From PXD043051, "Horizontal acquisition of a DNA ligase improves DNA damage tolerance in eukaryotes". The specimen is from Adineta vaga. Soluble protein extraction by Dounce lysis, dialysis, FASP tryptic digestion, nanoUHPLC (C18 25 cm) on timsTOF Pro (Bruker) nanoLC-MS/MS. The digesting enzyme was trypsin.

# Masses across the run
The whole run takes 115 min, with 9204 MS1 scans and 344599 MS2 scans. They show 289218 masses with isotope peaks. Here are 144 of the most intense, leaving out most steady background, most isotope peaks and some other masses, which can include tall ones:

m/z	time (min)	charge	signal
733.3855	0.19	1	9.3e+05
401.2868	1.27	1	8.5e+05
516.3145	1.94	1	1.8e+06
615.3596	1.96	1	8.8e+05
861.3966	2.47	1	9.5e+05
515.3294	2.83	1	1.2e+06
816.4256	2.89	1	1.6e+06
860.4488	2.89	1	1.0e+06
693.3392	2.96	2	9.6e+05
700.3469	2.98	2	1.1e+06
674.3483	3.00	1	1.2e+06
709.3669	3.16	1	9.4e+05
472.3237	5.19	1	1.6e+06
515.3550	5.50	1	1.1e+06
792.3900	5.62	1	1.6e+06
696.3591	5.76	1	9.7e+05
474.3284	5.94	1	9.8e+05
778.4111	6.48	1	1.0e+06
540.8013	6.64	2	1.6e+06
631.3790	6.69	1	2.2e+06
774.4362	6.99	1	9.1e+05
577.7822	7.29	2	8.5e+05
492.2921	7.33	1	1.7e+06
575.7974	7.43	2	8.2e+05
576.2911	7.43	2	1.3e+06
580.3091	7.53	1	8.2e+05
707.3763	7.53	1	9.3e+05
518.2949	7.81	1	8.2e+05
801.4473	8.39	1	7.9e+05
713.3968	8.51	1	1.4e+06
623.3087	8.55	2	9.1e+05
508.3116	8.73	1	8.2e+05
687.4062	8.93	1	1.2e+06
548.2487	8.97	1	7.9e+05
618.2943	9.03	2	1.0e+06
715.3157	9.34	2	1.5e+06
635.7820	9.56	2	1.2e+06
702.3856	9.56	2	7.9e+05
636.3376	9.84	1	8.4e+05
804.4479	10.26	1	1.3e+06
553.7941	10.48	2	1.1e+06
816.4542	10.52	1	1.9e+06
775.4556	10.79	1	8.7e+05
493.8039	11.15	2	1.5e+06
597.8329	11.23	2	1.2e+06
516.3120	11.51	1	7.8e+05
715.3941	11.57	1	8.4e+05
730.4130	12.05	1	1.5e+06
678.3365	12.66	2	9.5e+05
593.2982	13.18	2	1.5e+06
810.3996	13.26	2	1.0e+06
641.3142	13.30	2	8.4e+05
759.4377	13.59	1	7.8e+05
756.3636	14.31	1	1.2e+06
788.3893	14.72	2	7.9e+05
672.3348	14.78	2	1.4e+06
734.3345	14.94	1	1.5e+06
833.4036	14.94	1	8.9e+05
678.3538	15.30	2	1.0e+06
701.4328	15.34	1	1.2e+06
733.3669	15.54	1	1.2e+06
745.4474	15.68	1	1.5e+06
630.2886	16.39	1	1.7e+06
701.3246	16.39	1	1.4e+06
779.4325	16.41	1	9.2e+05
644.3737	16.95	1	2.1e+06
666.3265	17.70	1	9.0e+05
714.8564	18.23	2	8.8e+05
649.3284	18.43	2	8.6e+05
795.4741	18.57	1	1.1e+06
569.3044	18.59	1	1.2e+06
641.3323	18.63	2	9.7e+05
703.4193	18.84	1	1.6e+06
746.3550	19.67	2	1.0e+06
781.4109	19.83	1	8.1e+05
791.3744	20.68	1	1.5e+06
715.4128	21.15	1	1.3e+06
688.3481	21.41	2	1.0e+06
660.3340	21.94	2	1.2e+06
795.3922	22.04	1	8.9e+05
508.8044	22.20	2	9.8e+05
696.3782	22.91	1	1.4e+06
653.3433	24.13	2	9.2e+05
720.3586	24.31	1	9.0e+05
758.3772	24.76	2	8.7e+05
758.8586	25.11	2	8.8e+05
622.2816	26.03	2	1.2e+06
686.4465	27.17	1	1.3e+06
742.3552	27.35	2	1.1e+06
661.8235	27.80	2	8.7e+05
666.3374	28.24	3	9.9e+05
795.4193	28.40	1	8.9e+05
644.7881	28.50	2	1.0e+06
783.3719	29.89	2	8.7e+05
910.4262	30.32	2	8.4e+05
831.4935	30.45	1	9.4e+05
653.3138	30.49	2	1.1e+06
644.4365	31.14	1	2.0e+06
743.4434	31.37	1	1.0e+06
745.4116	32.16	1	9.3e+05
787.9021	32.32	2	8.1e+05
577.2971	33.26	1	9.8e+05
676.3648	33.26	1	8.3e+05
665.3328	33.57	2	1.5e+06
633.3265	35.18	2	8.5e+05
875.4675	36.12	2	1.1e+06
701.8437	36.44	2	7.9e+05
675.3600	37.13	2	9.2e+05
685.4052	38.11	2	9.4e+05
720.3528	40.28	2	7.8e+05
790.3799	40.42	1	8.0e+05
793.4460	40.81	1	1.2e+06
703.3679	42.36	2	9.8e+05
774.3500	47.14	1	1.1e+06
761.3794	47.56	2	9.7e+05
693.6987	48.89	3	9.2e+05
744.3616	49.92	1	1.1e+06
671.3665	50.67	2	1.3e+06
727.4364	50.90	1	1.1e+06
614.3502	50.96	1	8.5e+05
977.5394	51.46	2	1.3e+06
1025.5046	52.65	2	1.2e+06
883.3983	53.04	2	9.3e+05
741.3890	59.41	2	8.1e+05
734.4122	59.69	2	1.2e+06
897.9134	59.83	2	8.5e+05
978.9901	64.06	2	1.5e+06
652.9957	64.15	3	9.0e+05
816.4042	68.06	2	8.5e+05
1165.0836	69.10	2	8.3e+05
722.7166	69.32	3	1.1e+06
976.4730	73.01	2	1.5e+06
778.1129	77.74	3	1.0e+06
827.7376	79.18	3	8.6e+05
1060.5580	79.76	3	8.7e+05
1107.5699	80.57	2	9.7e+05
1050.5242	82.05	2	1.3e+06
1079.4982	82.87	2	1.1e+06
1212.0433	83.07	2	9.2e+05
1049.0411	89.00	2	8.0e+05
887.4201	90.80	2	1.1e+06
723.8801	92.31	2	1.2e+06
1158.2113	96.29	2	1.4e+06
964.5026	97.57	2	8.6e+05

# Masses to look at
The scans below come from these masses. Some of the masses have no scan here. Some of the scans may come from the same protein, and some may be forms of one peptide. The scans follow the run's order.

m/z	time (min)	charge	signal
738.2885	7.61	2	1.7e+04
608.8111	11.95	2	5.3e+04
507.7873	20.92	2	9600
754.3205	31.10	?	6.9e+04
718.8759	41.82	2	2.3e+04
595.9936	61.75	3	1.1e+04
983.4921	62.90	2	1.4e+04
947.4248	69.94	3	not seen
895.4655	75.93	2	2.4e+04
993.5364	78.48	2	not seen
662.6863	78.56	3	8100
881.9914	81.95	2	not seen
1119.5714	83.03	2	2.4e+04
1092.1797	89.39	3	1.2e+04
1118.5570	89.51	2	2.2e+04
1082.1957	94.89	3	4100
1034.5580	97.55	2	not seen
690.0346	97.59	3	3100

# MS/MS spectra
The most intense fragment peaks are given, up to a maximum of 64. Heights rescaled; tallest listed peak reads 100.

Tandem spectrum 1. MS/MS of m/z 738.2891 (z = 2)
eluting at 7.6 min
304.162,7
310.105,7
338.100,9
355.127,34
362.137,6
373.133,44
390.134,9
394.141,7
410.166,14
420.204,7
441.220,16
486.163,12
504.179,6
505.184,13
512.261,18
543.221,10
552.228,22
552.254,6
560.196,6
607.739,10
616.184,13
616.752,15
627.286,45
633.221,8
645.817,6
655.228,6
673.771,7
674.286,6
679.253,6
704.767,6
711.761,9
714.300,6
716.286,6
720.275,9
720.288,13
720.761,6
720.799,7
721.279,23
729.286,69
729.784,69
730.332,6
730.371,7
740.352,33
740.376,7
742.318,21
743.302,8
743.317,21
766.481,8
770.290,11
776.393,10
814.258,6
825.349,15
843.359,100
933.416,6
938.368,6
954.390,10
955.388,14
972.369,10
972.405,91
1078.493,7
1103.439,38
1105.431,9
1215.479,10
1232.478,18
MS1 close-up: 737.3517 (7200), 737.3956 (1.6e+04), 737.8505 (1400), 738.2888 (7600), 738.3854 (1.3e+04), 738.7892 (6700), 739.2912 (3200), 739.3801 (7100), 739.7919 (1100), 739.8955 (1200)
Labelled peaks:
304.162  y2 +ER
441.220  y3 +H
512.261  y4 +A
627.286  y5 +D
742.318  y6 +D
843.359  y7 +T
972.405  y8 +E
1103.439  y9 +M
552.228  y9++
1232.478  y10 +E
616.752  y10++
673.771  y11++ +N
373.133  b3 +ENE
504.179  b4 +M
633.221  b5 +E
825.349  y7-H2O
954.390  y8-H2O
955.388  y8-NH3
543.221  y9-H2O++
1215.479  y10-NH3
607.739  y10-H2O++
355.127  b3-H2O
486.163  b4-H2O
616.184  b5-NH3
729.286  parent-H2O++
729.784  parent-NH3++
362.137  int MET
390.134  int EME
Hits:
#1 ENEMETDDAHER (confident)

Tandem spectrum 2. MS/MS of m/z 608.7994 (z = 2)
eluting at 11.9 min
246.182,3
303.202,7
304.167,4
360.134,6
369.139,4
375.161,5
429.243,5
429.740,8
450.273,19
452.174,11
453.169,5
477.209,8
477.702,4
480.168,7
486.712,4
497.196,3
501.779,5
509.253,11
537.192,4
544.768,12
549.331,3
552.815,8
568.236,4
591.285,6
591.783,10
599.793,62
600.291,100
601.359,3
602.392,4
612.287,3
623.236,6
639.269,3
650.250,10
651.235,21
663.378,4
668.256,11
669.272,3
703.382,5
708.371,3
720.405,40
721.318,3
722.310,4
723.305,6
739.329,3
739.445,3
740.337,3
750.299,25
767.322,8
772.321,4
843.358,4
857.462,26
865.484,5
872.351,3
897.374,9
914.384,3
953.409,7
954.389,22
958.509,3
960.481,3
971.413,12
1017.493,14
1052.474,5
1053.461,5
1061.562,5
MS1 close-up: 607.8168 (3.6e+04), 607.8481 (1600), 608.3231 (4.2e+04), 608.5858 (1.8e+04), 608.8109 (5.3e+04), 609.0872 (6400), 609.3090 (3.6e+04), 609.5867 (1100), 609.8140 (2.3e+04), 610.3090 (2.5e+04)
Labelled peaks:
246.182  y2 +VK
303.202  y3 +G
450.273  y4 +F
549.331  y5 +V
663.378  y6 +N
720.405  y7 +G
857.462  y8 +H
429.243  y8++
360.134  b3 +NAC[Propionamide]
497.196  b4 +H
668.256  b6 +GN
767.322  b7 +V
914.384  b8 +F
971.413  b9 +G
703.382  y7-NH3
480.168  b4-NH3
537.192  b5-NH3
650.250  b6-H2O
651.235  b6-NH3
750.299  b7-NH3
375.161  b7-H2O++
897.374  b8-NH3
953.409  b9-H2O
954.389  b9-NH3
477.209  b9-H2O++
477.702  b9-NH3++
1052.474  b10-H2O
1053.461  b10-NH3
739.329  a7
599.793  parent-H2O++
600.291  parent-NH3++
304.167  int VFG
Hits:
#1 NAC[Propionamide]HGNVFGVK (likely)

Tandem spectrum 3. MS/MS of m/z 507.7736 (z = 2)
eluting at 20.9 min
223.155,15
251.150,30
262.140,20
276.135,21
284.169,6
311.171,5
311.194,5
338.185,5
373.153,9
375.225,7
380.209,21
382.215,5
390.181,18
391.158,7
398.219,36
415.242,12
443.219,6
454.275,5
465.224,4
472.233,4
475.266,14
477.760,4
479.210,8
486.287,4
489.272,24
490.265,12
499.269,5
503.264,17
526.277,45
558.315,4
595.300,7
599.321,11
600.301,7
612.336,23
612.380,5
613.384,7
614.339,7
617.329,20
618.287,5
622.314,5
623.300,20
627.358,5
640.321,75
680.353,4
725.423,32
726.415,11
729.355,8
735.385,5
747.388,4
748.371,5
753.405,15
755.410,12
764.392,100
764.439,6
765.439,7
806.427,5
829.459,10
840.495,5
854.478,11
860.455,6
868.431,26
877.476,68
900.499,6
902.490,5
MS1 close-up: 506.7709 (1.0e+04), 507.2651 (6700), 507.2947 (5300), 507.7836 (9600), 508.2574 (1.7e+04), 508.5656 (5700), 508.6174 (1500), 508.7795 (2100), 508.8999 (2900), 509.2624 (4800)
Labelled peaks:
262.140  y2 +DK
375.225  y3 +I
489.272  y4 +N
617.329  y5 +Q
764.392  y6 +F
877.476  y7 +L
251.150  b2 +HL
398.219  b3 +F
526.277  b4 +Q
640.321  b5 +N
753.405  b6 +I
868.431  b7 +D
599.321  y5-H2O
600.301  y5-NH3
860.455  y7-NH3
380.209  b3-H2O
622.314  b5-H2O
623.300  b5-NH3
223.155  a2
276.135  int FQ
390.181  int FQN
503.264  int LFQN
Hits:
#1 HLFQNIDK (confident)

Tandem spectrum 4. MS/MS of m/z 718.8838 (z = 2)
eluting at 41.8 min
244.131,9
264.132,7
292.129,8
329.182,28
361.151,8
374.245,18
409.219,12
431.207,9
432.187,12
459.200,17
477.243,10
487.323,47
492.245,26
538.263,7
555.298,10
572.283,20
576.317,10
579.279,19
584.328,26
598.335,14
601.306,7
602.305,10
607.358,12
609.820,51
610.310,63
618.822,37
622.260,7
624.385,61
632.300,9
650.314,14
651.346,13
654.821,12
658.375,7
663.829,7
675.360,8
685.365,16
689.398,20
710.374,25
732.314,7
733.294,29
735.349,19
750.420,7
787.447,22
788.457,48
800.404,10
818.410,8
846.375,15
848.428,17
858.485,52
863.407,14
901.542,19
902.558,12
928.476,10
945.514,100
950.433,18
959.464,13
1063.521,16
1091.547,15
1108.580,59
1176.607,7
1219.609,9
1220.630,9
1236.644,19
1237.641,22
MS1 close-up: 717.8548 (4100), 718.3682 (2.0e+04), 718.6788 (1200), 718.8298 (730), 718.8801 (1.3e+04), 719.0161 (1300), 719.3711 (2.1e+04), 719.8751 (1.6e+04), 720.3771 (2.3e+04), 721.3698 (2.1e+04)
Labelled peaks:
374.245  y3 +LNK
487.323  y4 +L
624.385  y5 +H
787.447  y6 +Y
858.485  y7 +A
945.514  y8 +S
1108.580  y9 +Y
1236.644  y10 +Q
618.822  y10++
675.360  y11++ +L
329.182  b3 +SLQ
492.245  b4 +Y
579.279  b5 +S
650.314  b6 +A
950.433  b8 +YH
1063.521  b9 +L
1176.607  b10 +L
244.131  y2-NH3
607.358  y5-NH3
1091.547  y9-NH3
1219.609  y10-NH3
609.820  y10-H2O++
610.310  y10-NH3++
632.300  b6-H2O
710.374  parent-NH3++
264.132  int QY-CO
292.129  int QY
459.200  int SAYH
1237.641  y10 isotope
Hits:
#1 SLQYSAYHLLNK (confident)

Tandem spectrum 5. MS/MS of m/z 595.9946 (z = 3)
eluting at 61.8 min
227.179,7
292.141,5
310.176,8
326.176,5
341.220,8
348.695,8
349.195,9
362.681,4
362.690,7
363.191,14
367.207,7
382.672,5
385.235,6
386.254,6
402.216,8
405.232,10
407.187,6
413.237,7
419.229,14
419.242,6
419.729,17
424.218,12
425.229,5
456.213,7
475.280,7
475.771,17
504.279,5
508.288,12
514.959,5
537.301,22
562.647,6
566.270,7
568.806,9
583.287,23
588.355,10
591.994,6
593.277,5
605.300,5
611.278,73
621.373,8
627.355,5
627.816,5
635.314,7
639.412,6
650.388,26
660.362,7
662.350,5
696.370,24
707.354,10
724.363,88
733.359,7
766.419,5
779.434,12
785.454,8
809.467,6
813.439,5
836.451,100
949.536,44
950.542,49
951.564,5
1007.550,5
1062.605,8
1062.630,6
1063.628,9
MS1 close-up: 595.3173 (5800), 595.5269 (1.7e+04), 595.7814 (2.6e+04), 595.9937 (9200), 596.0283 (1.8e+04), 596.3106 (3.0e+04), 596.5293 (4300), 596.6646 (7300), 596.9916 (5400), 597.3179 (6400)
Labelled peaks:
310.176  y2 +YK
424.218  y3 +N
537.301  y4 +L
650.388  y5 +L
779.434  y6 +E
836.451  y7 +G
949.536  y8 +I
475.280  y8++
1062.630  y9 +I
588.355  y10++ +L
785.454  y13++ +KEH
611.278  b5
724.363  b6 +L
362.681  b6++
419.229  b7++ +I
950.542  b8 +I
475.771  b8++
1007.550  b9 +G
504.279  b9++
568.806  b10++ +E
407.187  y3-NH3
456.213  b4-H2O
593.277  b5-H2O
583.287  a5
696.370  a6
341.220  int LLN
413.237  int IIGE
508.288  int KEHL
Hits:
#1 TDKEHLIIGELLNYK (possible)
#2 TDKEHIIIGELLNYK (possible)
These differ only by I and L, which have the same mass.

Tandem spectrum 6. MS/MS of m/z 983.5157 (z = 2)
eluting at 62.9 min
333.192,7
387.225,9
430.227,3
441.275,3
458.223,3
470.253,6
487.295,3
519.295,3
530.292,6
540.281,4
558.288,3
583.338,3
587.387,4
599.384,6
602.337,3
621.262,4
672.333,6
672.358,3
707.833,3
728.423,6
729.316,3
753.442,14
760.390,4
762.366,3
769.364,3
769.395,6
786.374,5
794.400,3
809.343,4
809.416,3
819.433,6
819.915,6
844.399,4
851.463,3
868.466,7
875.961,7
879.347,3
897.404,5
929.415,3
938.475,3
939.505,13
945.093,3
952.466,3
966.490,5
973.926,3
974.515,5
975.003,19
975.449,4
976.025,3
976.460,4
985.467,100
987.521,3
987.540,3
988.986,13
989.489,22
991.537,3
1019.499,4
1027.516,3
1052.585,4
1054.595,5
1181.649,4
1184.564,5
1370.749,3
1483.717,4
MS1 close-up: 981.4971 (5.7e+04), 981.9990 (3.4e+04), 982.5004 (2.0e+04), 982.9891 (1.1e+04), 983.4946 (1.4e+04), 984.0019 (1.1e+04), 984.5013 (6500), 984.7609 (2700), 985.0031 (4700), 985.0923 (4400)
Labelled peaks:
333.192  y2 +WK
470.253  y3 +H
583.338  y4 +L
753.442  y6 +GL
868.466  y7 +D
939.505  y8 +A
1052.585  y9 +I
819.433  y15++
875.961  y16++ +L
430.227  b4
558.288  b5 +Q
672.333  b6 +N
786.374  b7 +N
1027.516  b10 +GAI
760.390  y14-NH3++
540.281  b5-H2O
897.404  b9-NH3
530.292  a5
974.515  parent-H2O++
975.003  parent-NH3++
Hits:
#1 TNLTQNNGAIADGLLHWK (confident)

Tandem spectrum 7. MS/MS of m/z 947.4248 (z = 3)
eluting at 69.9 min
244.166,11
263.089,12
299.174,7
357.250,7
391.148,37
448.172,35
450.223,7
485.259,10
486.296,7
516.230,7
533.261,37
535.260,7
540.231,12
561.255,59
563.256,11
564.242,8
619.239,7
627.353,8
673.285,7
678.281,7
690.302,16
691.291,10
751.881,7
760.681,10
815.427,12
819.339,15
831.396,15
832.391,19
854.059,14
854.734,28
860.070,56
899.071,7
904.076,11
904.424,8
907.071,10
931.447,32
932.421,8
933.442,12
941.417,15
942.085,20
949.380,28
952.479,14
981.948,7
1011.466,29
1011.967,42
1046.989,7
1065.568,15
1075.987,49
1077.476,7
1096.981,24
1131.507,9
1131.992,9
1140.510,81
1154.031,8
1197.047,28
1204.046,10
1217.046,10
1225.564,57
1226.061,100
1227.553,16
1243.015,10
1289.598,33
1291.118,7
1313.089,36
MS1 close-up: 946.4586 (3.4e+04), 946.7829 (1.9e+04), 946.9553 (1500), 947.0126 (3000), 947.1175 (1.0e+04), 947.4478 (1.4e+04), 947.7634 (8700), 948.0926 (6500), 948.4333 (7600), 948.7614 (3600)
Labelled peaks:
244.166  y2 +PK
357.250  y3 +L
486.296  y4 +E
815.427  y7 +TNN
952.479  y8 +H
1065.568  y9 +L
831.396  y13++
931.447  y15++ +SI
1011.466  y16++ +C[Carbamidomethyl]
1075.987  y17++ +E
1140.510  y18++ +E
1197.047  y19++ +I
1225.564  y20++ +G
1289.598  y21++ +Q
860.070  y21+++
263.089  b2 +MM
391.148  b3 +Q
448.172  b4 +G
561.255  b5 +I
690.302  b6 +E
819.339  b7 +E
1131.507  y18-H2O++
1131.992  y18-NH3++
1217.046  y20-NH3++
533.261  a5
941.417  parent-H2O+++
299.174  int QGI
1011.967  y16++ isotope
1226.061  y20++ isotope
Hits:
#1 MMQGIEEC[Carbamidomethyl]SIC[Carbamidomethyl]YC[Carbamidomethyl]ILHTNNELPK (confident)

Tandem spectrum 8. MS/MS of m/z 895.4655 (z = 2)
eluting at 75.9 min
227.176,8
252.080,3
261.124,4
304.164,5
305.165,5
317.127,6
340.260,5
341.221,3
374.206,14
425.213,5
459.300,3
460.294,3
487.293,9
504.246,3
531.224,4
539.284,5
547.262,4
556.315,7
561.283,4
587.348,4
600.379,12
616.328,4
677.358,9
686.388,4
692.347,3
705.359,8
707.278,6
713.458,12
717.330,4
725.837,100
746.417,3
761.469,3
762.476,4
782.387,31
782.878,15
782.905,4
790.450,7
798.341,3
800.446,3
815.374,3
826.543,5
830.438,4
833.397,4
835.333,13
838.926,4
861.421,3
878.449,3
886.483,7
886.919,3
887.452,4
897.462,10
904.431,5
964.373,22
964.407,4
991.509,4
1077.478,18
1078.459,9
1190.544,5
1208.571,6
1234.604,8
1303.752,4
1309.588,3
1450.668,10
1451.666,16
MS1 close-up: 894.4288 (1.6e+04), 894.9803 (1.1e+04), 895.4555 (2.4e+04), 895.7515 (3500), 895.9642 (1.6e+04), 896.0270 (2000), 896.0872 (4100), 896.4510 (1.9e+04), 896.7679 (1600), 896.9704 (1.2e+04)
Labelled peaks:
304.164  y2 +ER
707.278  y5 +C[Carbamidomethyl]QD
835.333  y6 +Q
964.373  y7 +E
1077.478  y8 +I
1190.544  y9 +L
1450.668  y11 +PY
725.837  y11++
782.387  y12++ +I
838.926  y13++ +I
227.176  b2 +LI
340.260  b3 +I
600.379  b5 +PY
713.458  b6 +L
826.543  b7 +I
717.330  y11-NH3++
261.124  int PY
374.206  int IPY
487.293  int IIPY
531.224  int IEQC[Carbamidomethyl]
1451.666  y11 isotope
Hits:
#1 LIIPYLIEQC[Carbamidomethyl]QDER (confident)

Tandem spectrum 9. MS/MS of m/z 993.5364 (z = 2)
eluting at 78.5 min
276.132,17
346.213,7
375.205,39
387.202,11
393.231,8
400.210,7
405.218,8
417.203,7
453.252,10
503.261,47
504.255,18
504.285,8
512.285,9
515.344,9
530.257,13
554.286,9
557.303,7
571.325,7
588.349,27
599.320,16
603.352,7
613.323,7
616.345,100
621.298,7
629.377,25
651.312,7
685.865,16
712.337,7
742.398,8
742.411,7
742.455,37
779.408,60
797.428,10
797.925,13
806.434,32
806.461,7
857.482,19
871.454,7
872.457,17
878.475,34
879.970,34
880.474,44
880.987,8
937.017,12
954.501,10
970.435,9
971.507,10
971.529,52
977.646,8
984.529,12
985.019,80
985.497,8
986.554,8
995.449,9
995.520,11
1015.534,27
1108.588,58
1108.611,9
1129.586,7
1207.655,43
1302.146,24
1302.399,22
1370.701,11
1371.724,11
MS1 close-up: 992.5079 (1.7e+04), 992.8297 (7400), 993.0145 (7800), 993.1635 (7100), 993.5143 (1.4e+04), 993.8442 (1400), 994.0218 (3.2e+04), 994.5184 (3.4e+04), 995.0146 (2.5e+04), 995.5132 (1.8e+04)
Labelled peaks: none made
Hits: none found

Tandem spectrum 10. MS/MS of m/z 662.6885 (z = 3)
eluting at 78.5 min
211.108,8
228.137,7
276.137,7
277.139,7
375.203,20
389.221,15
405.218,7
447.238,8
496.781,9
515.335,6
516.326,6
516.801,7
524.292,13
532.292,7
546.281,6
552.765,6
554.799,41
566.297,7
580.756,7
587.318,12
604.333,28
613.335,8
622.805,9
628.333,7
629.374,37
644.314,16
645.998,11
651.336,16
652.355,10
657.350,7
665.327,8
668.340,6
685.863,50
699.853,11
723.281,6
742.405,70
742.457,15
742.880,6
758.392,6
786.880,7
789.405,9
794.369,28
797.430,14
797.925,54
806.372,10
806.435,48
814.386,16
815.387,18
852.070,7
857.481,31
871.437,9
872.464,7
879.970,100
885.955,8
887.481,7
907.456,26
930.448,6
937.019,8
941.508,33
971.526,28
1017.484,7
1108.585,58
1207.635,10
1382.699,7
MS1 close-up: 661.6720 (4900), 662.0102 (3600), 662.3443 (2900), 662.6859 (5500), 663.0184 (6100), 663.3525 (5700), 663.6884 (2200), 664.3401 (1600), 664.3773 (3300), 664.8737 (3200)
Labelled peaks: none made
Hits: no reliable match

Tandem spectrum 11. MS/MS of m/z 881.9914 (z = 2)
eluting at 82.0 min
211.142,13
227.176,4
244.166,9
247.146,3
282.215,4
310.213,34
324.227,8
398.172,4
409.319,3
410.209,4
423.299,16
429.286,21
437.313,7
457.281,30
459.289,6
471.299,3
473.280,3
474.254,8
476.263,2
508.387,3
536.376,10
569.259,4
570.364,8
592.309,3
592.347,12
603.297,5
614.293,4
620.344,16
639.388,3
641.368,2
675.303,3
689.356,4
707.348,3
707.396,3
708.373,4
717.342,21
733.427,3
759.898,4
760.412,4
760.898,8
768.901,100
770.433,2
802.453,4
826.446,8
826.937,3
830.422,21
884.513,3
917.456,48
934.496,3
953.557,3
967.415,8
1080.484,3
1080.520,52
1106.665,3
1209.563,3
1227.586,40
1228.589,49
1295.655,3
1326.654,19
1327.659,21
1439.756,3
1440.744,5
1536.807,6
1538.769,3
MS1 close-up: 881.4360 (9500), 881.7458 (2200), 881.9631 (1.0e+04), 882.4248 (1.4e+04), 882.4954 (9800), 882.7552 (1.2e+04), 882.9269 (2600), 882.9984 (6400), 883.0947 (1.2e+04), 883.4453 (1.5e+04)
Labelled peaks: none made
Hits: no confident match

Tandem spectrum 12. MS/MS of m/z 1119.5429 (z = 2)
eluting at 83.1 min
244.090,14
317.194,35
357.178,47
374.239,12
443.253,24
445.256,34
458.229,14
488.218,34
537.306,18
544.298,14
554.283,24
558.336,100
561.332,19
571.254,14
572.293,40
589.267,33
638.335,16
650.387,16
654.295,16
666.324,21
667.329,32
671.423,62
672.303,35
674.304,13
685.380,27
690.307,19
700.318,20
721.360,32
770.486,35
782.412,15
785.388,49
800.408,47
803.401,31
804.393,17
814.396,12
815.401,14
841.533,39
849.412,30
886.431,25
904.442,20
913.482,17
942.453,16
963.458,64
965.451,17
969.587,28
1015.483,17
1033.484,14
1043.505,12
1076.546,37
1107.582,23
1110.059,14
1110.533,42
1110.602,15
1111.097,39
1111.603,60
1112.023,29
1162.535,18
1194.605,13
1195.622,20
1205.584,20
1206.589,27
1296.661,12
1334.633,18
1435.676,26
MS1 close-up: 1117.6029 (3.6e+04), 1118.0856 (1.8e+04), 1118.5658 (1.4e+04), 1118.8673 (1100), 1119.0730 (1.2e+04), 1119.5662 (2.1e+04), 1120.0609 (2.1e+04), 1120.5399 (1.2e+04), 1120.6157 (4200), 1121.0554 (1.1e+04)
Labelled peaks: none made
Hits: no peptide assigned

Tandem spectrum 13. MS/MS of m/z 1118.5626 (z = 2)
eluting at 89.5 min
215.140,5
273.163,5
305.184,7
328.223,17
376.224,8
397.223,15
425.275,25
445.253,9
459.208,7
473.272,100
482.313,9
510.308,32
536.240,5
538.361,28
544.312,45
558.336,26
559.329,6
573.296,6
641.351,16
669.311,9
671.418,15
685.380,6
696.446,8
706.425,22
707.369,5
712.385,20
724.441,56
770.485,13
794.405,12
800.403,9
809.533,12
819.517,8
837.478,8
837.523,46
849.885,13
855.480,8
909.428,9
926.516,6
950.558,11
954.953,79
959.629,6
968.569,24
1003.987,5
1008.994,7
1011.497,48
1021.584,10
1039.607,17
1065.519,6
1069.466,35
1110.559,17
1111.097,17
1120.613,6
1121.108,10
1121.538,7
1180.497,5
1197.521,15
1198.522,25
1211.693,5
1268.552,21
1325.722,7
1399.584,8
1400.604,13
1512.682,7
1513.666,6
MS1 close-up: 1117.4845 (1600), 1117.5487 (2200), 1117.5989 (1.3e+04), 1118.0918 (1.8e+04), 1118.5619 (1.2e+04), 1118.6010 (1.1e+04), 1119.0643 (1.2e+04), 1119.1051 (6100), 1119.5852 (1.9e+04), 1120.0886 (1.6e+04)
Labelled peaks:
305.184  y3 +ASK
376.224  y4 +A
473.272  y5 +P
544.312  y6 +A
707.369  y7 +Y
794.405  y8 +S
909.428  y9 +D
1069.466  y10 +C[Carbamidomethyl]
1197.521  y11 +Q
1268.552  y12 +A
1399.584  y13 +M
1512.682  y14 +L
849.885  y15++ +W
954.953  y17++ +PI
1011.497  y18++ +L
215.140  b2 +TL
328.223  b3 +L
425.275  b4 +P
538.361  b5 +I
724.441  b6 +W
837.523  b7 +L
968.569  b8 +M
1039.607  b9 +A
1180.497  y11-NH3
706.425  b6-H2O
819.517  b7-H2O
950.558  b8-H2O
1021.584  b9-H2O
696.446  a6
809.533  a7
397.223  int PIW
510.308  int LPIW
641.351  int PIWLM
712.385  int PIWLMA
Hits:
#1 TLLPIWLMAQC[Carbamidomethyl]DSYAPAASK (confident)

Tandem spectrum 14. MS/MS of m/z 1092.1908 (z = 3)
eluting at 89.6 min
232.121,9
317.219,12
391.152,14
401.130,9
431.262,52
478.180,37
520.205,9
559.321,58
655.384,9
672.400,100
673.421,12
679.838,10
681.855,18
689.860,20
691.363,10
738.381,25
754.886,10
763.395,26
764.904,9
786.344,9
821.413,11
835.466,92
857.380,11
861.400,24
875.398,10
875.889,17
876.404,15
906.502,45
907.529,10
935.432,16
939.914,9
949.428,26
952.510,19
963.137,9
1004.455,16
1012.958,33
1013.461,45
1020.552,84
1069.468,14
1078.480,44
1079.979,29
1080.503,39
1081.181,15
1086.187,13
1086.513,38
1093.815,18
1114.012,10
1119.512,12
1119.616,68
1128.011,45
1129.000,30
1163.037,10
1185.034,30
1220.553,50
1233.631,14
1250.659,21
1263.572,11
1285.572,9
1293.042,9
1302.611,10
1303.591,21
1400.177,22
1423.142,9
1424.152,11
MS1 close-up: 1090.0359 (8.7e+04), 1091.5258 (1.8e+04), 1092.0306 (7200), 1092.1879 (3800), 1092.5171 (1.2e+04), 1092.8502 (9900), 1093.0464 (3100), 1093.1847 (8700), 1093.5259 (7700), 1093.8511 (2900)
Labelled peaks:
317.219  y3 +GLK
431.262  y4 +N
559.321  y5 +Q
672.400  y6 +L
1250.659  y11
689.860  y12++ +Q
763.395  y13++ +F
1080.503  y19++
738.381  b7
952.510  b9 +TL
875.398  b16++
1012.958  b18++ +FQ
655.384  y6-NH3
1233.631  y11-NH3
754.886  y13-NH3++
821.413  b8-H2O
679.838  b13-H2O++
939.914  b17-H2O++
1004.455  b18-NH3++
1086.187  parent-H2O+++
1086.513  parent-NH3+++
520.205  int DEFQ
1013.461  b18++ isotope
Hits:
#1 E[Methyl]TSIHGVTLYSSSEDEFQM[Oxidation]VNAFLQNGLK (unlikely)

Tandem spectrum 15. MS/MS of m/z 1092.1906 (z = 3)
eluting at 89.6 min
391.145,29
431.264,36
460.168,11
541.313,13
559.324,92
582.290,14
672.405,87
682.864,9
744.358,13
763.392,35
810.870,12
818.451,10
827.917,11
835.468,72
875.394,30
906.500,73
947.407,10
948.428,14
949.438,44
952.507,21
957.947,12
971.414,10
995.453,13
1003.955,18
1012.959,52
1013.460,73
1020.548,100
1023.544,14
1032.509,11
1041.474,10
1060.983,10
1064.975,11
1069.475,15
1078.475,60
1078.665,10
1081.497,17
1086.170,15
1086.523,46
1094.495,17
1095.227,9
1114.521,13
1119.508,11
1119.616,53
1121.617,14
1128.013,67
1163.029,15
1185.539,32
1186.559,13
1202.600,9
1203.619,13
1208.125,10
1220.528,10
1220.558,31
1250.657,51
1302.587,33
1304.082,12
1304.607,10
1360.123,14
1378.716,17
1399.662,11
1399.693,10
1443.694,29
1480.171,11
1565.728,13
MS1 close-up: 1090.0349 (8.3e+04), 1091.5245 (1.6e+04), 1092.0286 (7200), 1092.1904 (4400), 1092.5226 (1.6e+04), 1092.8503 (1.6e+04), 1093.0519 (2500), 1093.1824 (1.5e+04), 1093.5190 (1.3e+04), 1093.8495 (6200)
Labelled peaks:
431.264  y4
559.324  y5 +Q
672.405  y6 +L
1250.657  y11
1378.716  y12 +Q
763.392  y13++ +F
827.917  y14++ +E
582.290  b5
952.507  b9
1202.600  b11 +YS
810.870  b15++
875.394  b16++ +E
1012.959  b18++ +FQ
744.358  b14-H2O++
1003.955  b18-H2O++
1086.523  parent-NH3+++
391.145  int SSSE
1013.460  b18++ isotope
Hits:
#1 E[Methyl]TSIHGVTLYSSSEDEFQM[Oxidation]VNAFLQNGLK (unlikely)

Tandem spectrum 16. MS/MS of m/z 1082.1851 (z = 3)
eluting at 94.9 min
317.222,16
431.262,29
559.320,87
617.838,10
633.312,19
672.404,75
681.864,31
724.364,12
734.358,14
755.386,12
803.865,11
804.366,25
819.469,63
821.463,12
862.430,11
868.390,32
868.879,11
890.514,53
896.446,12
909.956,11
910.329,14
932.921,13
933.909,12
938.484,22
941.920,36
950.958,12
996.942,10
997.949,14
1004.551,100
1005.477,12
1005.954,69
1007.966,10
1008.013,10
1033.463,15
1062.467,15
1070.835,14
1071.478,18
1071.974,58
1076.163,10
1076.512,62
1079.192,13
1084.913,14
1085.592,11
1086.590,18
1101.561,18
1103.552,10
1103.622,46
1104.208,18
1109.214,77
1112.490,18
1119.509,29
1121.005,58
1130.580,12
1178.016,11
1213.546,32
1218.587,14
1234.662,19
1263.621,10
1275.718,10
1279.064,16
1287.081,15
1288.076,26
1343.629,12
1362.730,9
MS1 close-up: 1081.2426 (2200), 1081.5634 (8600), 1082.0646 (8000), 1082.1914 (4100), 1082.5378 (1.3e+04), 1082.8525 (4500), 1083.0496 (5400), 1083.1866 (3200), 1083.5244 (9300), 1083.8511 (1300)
Labelled peaks:
317.222  y3 +GLK
431.262  y4 +N
559.320  y5 +Q
672.404  y6 +L
819.469  y7 +F
890.514  y8 +A
1004.551  y9 +N
1103.622  y10 +V
1234.662  y11 +M
617.838  y11++
1362.730  y12 +Q
681.864  y12++
724.364  b7
938.484  b9 +TL
1101.561  b10 +Y
803.865  b15++
868.390  b16++ +E
941.920  b17++ +F
1005.954  b18++ +Q
1071.478  b19++ +M
1121.005  b20++ +V
1178.016  b21++ +N
1213.546  b22++ +A
1287.081  b23++ +F
1343.629  b24++ +L
1086.590  y10-NH3
932.921  b17-H2O++
996.942  b18-H2O++
1062.467  b19-H2O++
1112.490  b20-NH3++
1076.512  parent-NH3+++
Hits:
#1 ETSIHGVTLYSSSEDEFQMVNAFLQNGLK (confident)

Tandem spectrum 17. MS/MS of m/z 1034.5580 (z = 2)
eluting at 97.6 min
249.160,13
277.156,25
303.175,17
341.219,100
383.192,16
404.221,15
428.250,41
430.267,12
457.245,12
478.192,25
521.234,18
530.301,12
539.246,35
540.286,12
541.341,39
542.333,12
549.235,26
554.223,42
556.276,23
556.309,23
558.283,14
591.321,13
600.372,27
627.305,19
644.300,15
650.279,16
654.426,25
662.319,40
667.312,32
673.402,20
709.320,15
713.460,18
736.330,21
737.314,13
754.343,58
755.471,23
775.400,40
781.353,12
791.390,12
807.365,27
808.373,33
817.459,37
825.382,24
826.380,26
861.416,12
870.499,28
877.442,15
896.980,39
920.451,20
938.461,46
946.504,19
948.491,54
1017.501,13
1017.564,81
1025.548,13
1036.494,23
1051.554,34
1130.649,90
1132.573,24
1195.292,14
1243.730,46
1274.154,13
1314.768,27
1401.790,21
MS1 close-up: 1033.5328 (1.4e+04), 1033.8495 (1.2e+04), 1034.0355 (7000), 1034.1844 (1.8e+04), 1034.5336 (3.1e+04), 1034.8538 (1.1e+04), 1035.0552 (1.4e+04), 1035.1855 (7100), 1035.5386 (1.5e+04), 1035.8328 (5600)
Labelled peaks: none made
Hits: no peptide assigned

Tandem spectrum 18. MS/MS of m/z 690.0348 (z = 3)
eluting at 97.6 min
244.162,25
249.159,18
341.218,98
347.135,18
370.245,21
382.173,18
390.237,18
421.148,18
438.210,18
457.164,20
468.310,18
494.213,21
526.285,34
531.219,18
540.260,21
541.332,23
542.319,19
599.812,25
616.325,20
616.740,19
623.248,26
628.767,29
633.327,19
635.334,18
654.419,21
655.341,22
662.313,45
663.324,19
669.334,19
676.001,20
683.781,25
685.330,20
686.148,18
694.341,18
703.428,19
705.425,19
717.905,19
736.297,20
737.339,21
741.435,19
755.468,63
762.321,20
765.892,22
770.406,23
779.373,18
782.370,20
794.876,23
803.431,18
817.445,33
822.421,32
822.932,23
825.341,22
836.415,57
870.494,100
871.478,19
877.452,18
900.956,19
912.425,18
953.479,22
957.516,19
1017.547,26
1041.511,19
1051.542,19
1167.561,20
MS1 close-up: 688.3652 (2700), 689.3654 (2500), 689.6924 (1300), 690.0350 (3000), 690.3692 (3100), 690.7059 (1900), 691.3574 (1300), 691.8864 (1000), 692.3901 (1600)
Labelled peaks: none made
Hits: no reliable match

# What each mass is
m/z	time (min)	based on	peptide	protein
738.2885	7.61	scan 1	ENEMETDDAHER	E3 ubiquitin-protein ligase listerin (A0A814V9R6)
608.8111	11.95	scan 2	NAC[Propionamide]HGNVFGVK (uncertain)	E3 ubiquitin-protein ligase listerin (A0A814V9R6), if the peptide is right
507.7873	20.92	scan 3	HLFQNIDK	E3 ubiquitin-protein ligase listerin (A0A814V9R6)
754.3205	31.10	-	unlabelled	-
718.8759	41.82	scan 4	SLQYSAYHLLNK	E3 ubiquitin-protein ligase listerin (A0A814V9R6)
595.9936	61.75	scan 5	TDKEHLIIGELLNYK (I or L uncertain)	E3 ubiquitin-protein ligase listerin (A0A814V9R6)
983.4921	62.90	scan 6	TNLTQNNGAIADGLLHWK	E3 ubiquitin-protein ligase listerin (A0A814V9R6)
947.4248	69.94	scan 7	MMQGIEEC[Carbamidomethyl]SIC[Carbamidomethyl]YC[Carbamidomethyl]ILHTNNELPK	E3 ubiquitin-protein ligase listerin (A0A814V9R6)
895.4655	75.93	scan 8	LIIPYLIEQC[Carbamidomethyl]QDER	E3 ubiquitin-protein ligase listerin (A0A814V9R6)
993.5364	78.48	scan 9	unlabelled	-
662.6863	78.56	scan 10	unlabelled	-
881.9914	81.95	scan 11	unlabelled	-
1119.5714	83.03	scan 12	unlabelled	-
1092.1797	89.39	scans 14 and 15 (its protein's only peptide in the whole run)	E[Methyl]TSIHGVTLYSSSEDEFQM[Oxidation]VNAFLQNGLK (only a guess)	Enoyl reductase (ER) domain-containing protein (A0A814TD68), if the peptide is right (rests on one peptide)
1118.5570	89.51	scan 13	TLLPIWLMAQC[Carbamidomethyl]DSYAPAASK	a variant or close relative of E3 ubiquitin-protein ligase listerin (A0A814V9R6)
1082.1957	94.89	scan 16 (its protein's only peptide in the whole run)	ETSIHGVTLYSSSEDEFQMVNAFLQNGLK	Enoyl reductase (ER) domain-containing protein (A0A814TD68) (rests on one peptide)
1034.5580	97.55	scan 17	unlabelled	-
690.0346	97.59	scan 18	unlabelled	-

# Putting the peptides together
- Scans 1, 3, 4, 5, 6, 7, 8 and 13: 8 peptides of E3 ubiquitin-protein ligase listerin (OKA104_LOCUS15338, A0A814V9R6, Adineta steineri) or of its close relatives. Scan 2 may belong here too.